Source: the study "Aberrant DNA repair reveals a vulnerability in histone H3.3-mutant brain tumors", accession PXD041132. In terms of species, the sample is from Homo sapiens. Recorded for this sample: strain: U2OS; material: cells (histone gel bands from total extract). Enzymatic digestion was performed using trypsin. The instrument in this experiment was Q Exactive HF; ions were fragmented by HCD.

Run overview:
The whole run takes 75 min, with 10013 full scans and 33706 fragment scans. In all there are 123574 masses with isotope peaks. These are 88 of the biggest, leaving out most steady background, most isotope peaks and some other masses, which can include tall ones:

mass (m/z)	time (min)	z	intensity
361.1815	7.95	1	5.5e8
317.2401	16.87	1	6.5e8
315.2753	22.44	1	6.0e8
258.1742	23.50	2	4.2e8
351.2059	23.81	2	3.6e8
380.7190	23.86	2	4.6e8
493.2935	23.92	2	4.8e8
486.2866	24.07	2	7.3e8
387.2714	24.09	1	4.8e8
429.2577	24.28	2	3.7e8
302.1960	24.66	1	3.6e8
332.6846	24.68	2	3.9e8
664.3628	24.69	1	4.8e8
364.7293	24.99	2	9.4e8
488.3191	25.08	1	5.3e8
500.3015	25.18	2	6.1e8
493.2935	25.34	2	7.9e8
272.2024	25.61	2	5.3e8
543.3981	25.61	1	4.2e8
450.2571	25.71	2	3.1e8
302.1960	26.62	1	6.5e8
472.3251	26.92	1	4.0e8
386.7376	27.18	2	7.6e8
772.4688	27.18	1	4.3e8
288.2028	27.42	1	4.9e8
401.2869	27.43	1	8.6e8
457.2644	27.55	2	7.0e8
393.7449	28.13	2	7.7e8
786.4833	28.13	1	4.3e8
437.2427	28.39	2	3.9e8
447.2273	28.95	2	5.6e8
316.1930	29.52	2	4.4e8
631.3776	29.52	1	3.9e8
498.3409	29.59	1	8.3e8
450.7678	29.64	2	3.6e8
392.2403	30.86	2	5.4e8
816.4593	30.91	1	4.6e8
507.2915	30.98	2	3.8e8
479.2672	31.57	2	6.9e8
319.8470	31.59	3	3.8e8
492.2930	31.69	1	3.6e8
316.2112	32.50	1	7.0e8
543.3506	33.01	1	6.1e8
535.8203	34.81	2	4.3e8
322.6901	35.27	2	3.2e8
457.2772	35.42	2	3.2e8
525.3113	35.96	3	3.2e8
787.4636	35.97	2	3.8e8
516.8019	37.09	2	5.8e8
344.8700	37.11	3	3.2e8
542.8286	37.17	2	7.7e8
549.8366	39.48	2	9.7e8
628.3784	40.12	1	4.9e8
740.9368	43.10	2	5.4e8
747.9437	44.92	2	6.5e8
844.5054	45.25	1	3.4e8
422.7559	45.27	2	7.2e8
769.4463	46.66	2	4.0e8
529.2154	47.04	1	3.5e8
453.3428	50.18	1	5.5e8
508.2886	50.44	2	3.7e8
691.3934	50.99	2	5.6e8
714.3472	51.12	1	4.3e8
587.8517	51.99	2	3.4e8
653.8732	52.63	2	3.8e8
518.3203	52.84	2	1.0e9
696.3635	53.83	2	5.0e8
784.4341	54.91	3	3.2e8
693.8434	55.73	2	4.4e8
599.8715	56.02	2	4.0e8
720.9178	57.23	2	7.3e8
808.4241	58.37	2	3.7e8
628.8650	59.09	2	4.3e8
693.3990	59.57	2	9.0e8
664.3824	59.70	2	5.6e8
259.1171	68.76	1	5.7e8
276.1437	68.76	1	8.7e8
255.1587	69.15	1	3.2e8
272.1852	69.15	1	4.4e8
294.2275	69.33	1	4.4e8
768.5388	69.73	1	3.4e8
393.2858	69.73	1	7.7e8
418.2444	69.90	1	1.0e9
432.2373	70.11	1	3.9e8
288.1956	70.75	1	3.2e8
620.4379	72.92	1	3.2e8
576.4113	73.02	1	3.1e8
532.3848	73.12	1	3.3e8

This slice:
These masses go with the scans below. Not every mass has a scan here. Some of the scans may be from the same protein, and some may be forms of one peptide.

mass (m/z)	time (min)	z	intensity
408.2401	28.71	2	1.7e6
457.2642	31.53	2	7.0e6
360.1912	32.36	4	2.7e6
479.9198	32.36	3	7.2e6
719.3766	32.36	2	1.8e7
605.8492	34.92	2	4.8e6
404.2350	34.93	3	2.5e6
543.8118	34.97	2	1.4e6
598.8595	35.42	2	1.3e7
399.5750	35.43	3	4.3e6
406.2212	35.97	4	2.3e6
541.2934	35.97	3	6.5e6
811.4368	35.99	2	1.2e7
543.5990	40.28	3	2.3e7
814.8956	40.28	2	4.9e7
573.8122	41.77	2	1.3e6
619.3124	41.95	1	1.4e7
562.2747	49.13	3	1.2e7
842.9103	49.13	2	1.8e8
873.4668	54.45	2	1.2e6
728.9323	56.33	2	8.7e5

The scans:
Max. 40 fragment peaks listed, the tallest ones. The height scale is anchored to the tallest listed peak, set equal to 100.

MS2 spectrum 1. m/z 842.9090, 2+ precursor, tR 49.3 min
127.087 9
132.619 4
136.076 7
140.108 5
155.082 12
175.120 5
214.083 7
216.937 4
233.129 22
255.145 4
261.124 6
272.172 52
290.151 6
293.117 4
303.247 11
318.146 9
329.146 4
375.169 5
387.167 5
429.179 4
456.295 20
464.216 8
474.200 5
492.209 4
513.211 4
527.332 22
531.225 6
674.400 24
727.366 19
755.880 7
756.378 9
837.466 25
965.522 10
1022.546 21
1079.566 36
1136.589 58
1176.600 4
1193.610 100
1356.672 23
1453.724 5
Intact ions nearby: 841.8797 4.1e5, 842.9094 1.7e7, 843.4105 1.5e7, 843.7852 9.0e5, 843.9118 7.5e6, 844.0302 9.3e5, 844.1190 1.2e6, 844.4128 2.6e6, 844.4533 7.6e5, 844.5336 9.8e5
Labelled peaks: 175.120: y1; 272.172: y2; 456.295: y3; 527.332: y4; 674.400: y5; 837.466: y6; 965.522: y7; 1022.546: y8; 1079.566: y9; 1136.589: y10; 1193.610: y11; 1356.672: y12; 1453.724: y13; 727.366: y13^2; 755.880: y14^2; 329.146: b4; 492.209: b5; 255.145: y2-NH3; 214.083: b3-H2O; 474.200: b5-H2O; 531.225: b6-H2O; 464.216: a5; 127.087: internal GP-CO; 155.082: internal GP; 233.129: internal PY-CO; 261.124: internal PY; 318.146: internal GPY; 375.169: internal GPYG; 136.076: Imm-Y; 756.378: y14^2 13C
First choice: SSGPYGGGGQYFAK(+56.03)PR, fairly confident, 90%

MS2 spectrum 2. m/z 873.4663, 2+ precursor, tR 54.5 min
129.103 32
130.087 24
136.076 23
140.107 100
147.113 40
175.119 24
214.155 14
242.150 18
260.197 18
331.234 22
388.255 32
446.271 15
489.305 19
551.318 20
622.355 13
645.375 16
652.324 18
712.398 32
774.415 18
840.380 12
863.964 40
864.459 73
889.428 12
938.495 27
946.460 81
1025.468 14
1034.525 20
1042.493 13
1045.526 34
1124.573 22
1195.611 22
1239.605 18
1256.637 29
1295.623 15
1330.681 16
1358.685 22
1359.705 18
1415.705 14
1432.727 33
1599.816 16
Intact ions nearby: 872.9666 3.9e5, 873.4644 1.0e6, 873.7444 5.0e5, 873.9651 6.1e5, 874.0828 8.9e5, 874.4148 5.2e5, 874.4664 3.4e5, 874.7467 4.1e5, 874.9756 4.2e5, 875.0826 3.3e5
Labelled peaks: 147.113: y1; 331.234: y2; 388.255: y3; 551.318: y4; 622.355: y5; 1034.525: y8; 712.398: b6; 938.495: b8; 1124.573: b9; 1195.611: b10; 1358.685: b11; 1415.705: b12; 1599.816: b13; 129.103: y1-H2O; 130.087: y1-NH3; 1330.681: a11; 864.459: p-H2O^2; 214.155: internal GK(+56.03)-CO; 242.150: internal GK(+56.03); 136.076: Imm-Y
First choice: ARLEIEPEWAYGK(+56.03)K, fairly confident, 90%

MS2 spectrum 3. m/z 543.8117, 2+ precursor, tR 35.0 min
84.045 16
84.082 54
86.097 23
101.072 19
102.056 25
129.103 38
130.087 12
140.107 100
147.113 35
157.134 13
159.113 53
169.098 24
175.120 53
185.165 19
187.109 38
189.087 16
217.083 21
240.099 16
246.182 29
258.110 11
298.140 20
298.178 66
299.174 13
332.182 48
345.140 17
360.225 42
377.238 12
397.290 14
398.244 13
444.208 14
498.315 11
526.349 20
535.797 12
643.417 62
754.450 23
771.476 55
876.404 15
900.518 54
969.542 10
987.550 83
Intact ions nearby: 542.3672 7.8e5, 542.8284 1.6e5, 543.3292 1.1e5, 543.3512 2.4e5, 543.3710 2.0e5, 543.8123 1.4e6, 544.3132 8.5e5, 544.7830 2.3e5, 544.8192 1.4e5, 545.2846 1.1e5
Labelled peaks: 147.113: y1; 246.182: y2; 360.225: y3; 643.417: y5; 771.476: y6; 900.518: y7; 987.550: y8; 187.109: b2; 444.208: b4; 129.103: y1-H2O; 130.087: y1-NH3; 754.450: y6-NH3; 969.542: y8-H2O; 169.098: b2-H2O; 298.140: b3-H2O; 159.113: a2; 189.087: internal SE-CO; 217.083: internal SE; 240.099: internal EQ-H2O; 258.110: internal EQ; 299.174: internal K(+56.03)N; 345.140: internal SEQ; 398.244: internal VK(+56.03)N; 84.045: Imm-E-H2O; 84.082: Imm-K-NH3; 101.072: Imm-Q; 102.056: Imm-E
First choice: VSEQVK(+56.03)NVK, fairly confident, 90%

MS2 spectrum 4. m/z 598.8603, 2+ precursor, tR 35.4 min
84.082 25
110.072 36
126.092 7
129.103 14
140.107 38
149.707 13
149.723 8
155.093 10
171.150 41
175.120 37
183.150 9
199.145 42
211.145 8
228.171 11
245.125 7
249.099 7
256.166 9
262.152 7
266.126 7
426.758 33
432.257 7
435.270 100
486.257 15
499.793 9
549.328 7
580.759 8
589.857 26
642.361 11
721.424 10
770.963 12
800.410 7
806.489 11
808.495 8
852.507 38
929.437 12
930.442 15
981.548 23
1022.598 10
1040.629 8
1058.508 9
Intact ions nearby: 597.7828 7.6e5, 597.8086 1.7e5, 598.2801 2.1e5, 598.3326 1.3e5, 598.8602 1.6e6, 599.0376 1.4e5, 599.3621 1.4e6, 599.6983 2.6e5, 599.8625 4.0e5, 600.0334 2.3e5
Labelled peaks: 175.120: y1; 262.152: y2; 432.257: y4; 435.270: y7^2; 499.793: y8^2; 549.328: y9^2; 199.145: b2; 1022.598: b9; 245.125: y2-NH3; 852.507: y7-NH3; 426.758: y7-NH3^2; 981.548: y8-NH3; 171.150: a2; 589.857: p-H2O^2
First choice: VVEPK(+56.03)RAVSR, fairly confident, 85%

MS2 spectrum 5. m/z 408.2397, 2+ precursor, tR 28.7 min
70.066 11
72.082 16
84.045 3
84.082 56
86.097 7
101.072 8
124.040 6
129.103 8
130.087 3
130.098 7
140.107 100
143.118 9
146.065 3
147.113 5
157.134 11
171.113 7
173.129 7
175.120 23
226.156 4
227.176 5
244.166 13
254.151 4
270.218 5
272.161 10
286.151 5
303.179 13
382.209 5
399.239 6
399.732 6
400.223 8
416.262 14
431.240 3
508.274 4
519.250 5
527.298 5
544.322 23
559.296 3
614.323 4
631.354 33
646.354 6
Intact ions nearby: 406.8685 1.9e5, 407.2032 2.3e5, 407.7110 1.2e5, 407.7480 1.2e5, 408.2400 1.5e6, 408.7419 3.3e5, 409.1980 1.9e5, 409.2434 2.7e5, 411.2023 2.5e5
Labelled peaks: 175.120: y1; 416.262: y4; 544.322: y5; 631.354: y6; 272.161: b2; 400.223: b3; 527.298: y5-NH3; 614.323: y6-NH3; 254.151: b2-H2O; 382.209: b3-H2O; 157.134: a1; 244.166: a2; 399.239: p-H2O^2; 399.732: p-NH3^2; 84.045: Imm-Q-NH3; 86.097: Imm-L/I; 101.072: Imm-Q
First choice: K(+56.03)SQGLAR, leaning, 70%; alternatively (+56.03)-KSQGLAR, doubtful, 10%; alternatively K(+56.03)SQLGAR, doubtful, 5%

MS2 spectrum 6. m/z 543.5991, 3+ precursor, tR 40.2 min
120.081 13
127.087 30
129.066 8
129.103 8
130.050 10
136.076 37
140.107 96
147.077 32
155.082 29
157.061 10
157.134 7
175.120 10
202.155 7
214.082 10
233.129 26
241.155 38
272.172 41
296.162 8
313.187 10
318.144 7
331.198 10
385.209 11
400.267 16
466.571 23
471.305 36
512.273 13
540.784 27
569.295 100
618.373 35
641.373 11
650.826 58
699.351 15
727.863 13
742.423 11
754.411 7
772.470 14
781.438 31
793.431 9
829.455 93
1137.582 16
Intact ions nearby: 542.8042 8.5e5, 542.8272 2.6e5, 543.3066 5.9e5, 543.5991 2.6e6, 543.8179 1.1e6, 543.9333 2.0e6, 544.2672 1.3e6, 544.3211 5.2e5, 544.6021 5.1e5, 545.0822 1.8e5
Against scan 1, this peptide measures about 56.03 Da lighter. The peaks in common include that scan's y1 and y2. Moved by the same mass: that scan's y3 to 400.267, y4 to 471.305, y5 to 618.373, y6 to 781.438, y11 to 1137.582.
Labelled peaks: 175.120: y1; 272.172: y2; 400.267: y3; 471.305: y4; 618.373: y5; 781.438: y6; 512.273: y9^2; 540.784: y10^2; 1137.582: y11; 569.295: y11^2; 650.826: y12^2; 699.351: y13^2; 466.571: y13^3; 727.863: y14^2; 157.061: b2-H2O; 214.082: b3-H2O; 147.077: a2; 127.087: internal GP-CO; 155.082: internal GP; 318.144: internal GPY; 120.081: Imm-F; 136.076: Imm-Y
First choice: SSGPYGGGGQYFAKPR, confident, 99%

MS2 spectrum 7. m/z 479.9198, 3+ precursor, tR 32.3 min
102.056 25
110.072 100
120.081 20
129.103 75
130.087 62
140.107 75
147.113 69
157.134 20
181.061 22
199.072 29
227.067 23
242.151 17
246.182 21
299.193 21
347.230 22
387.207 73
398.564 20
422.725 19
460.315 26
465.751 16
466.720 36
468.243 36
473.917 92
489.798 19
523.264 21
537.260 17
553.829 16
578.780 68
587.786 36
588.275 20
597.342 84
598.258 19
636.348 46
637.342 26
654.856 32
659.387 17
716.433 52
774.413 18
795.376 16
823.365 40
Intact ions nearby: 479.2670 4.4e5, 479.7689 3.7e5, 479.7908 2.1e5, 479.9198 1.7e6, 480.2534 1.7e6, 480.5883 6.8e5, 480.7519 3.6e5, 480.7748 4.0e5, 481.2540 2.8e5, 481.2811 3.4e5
Labelled peaks: 147.113: y1; 246.182: y2; 347.230: y3; 460.315: y4; 299.193: y5^2; 489.798: y9^2; 553.829: y10^2; 597.342: y11^2; 398.564: y11^3; 654.856: y12^2; 129.103: y1-H2O; 130.087: y1-NH3; 227.067: b2-H2O; 598.258: b5-H2O; 823.365: b8-H2O; 537.260: b10-H2O^2; 587.786: b11-H2O^2; 588.275: b11-NH3^2; 102.056: a1; 473.917: p-H2O^3; 110.072: Imm-H
First choice: EDSQRPGAHLTVK, confident, 99%

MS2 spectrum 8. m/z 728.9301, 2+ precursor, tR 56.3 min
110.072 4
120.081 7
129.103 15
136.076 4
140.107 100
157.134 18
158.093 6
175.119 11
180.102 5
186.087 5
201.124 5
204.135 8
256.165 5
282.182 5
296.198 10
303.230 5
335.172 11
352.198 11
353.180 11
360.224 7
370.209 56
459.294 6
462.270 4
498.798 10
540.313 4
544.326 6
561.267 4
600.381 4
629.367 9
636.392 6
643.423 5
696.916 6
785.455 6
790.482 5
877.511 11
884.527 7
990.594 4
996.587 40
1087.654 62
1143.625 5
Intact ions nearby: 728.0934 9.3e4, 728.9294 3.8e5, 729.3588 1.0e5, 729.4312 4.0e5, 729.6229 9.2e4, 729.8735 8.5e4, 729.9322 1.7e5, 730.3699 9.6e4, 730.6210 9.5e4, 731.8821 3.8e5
Labelled peaks: 204.135: y2; 360.224: y4; 459.294: y5; 643.423: y6; 790.482: y7; 877.511: y8; 990.594: y9; 1087.654: y10; 544.326: y10^2; 636.392: y11^2; 186.087: b2; 370.209: b3; 129.103: y1-H2O; 352.198: b3-H2O; 353.180: b3-NH3; 540.313: b9-H2O^2; 158.093: a2; 201.124: internal LS; 256.165: internal AK(+56.03); 282.182: internal K(+56.03)P; 629.367: internal PLSFK(+56.03); 120.081: Imm-F
First choice: NAK(+56.03)PLSFK(+56.03)VGVGK, fairly confident, 90%

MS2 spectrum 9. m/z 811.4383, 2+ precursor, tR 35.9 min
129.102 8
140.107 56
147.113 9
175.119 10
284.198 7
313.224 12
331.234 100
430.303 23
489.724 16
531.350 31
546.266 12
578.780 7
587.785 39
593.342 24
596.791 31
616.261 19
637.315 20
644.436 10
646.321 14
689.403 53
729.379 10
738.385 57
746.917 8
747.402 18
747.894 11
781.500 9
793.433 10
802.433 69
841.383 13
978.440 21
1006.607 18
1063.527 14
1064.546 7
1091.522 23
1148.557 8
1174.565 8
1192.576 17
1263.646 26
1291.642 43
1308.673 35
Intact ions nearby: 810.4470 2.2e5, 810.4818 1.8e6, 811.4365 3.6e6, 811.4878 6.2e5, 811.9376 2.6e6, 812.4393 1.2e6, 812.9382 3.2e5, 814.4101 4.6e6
Relative to scan 7, this peptide measures about 184.12 Da heavier. The peaks in common include scan 7's y1. Shifted by that mass, divided by the ion's charge: scan 7's y2 to 430.303 (y3 here), y3 to 531.350 (y4 here), y4 to 644.436 (y5 here), y11^2 to 689.403 (y12^2 here), y12^2 to 746.917 (y13^2 here).
Labelled peaks: 147.113: y1; 331.234: y2; 430.303: y3; 531.350: y4; 644.436: y5; 781.500: y6; 1006.607: y9; 689.403: y12^2; 746.917: y13^2; 841.383: b8; 978.440: b9; 489.724: b9^2; 1091.522: b10; 546.266: b10^2; 1192.576: b11; 596.791: b11^2; 1291.642: b12; 646.321: b12^2; 738.385: b13^2; 129.102: y1-H2O; 313.224: y2-H2O; 1174.565: b11-H2O; 587.785: b11-H2O^2; 637.315: b12-H2O^2; 729.379: b13-H2O^2; 1063.527: a10; 1263.646: a12; 802.433: p-H2O^2; 284.198: internal VK(+56.03)
First choice: EDSQRPGAHLTVK(+56.03)K, fairly confident, 90%

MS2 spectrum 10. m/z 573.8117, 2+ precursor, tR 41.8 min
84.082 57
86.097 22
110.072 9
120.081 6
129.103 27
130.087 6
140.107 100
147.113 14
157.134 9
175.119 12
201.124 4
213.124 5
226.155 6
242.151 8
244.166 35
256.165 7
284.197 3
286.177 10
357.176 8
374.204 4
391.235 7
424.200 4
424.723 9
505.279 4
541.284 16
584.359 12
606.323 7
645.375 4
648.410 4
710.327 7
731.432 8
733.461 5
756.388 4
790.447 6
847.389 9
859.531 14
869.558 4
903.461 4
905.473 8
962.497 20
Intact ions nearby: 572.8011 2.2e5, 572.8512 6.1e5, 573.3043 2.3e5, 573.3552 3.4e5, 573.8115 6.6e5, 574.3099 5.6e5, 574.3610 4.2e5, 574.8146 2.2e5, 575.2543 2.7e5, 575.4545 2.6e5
Labelled peaks: 147.113: y1; 244.166: y2; 391.235: y3; 505.279: y4; 606.323: y5; 790.447: y6; 905.473: y7; 962.497: y8; 242.151: b2; 357.176: b3; 756.388: b6; 903.461: b7; 129.103: y1-H2O; 130.087: y1-NH3; 226.155: y2-H2O; 374.204: y3-NH3; 157.134: a1; 84.082: Imm-K-NH3; 120.081: Imm-F
First choice: K(+56.03)GDK(+56.03)TNFPK, tentative, 60%; alternatively (+56.03)-KGDK(+56.03)TNFPK, doubtful, 30%
These differ only in where the modification sits.

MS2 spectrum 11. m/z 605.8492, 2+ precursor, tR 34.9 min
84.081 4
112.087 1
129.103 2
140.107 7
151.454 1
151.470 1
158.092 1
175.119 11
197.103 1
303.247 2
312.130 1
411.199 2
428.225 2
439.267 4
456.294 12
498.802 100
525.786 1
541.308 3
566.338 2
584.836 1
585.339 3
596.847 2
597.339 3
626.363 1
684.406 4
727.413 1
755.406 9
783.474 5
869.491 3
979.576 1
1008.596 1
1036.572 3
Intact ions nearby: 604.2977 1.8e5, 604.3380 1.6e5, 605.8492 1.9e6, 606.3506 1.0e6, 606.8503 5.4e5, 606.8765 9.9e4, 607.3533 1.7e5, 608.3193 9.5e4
Labelled peaks: 175.119: y1; 456.294: y3; 585.339: y4; 684.406: y5; 783.474: y6; 498.802: y8^2; 428.225: b4; 626.363: b6; 755.406: b7; 1036.572: b9; 158.092: y1-NH3; 439.267: y3-NH3; 979.576: y8-NH3; 411.199: b4-NH3; 727.413: a7; 596.847: p-H2O^2; 597.339: p-NH3^2; 112.087: Imm-R-NH3
First choice: VDGRVVEPK(+56.03)R, fairly confident, 90%

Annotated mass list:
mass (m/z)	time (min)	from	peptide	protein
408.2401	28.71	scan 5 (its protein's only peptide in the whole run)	K(+56.03)SQGLAR (site uncertain)	FBF1 (rests on one peptide)
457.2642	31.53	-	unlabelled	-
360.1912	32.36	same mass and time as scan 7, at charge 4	EDSQRPGAHLTVK	HNRNPA1 (or a close relative)
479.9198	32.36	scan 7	EDSQRPGAHLTVK	HNRNPA1 (or a close relative)
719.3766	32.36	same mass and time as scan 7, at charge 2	EDSQRPGAHLTVK	HNRNPA1 (or a close relative)
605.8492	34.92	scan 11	VDGRVVEPK(+56.03)R	HNRNPA1 (or a close relative)
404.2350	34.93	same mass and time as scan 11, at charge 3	VDGRVVEPK(+56.03)R	HNRNPA1 (or a close relative)
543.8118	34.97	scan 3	VSEQVK(+56.03)NVK	FKBP3
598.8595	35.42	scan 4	VVEPK(+56.03)RAVSR	HNRNPA1 (or a close relative)
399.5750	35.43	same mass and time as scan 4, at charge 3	VVEPK(+56.03)RAVSR	HNRNPA1 (or a close relative)
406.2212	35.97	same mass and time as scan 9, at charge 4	EDSQRPGAHLTVK(+56.03)K	HNRNPA1 (or a close relative)
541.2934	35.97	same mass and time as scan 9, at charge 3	EDSQRPGAHLTVK(+56.03)K	HNRNPA1 (or a close relative)
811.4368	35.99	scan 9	EDSQRPGAHLTVK(+56.03)K	HNRNPA1 (or a close relative)
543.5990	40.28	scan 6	SSGPYGGGGQYFAKPR	HNRNPA1
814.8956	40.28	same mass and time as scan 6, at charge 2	SSGPYGGGGQYFAKPR	HNRNPA1
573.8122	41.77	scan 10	K(+56.03)GDK(+56.03)TNFPK (site uncertain)	FKBP3
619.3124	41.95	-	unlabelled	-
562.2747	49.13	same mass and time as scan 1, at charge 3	SSGPYGGGGQYFAK(+56.03)PR	HNRNPA1
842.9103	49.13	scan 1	SSGPYGGGGQYFAK(+56.03)PR	HNRNPA1
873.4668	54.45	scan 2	ARLEIEPEWAYGK(+56.03)K	FKBP3
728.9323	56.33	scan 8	NAK(+56.03)PLSFK(+56.03)VGVGK	FKBP3

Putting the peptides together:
- Scans 1, 4, 6, 7, 9 and 11: 5 peptides of Heterogeneous nuclear ribonucleoprotein A1 (HNRNPA1, P09651). These scans cover residues 79-106 and 337-352 of its 372 residues. 4 of the peptides could also come from a close relative.
- Scans 2, 3, 8 and 10: 4 peptides of Peptidyl-prolyl cis-trans isomerase FKBP3 (FKBP3, Q00688). These scans cover residues 81-89, 118-126, 158-170 and 188-201 of its 224 residues.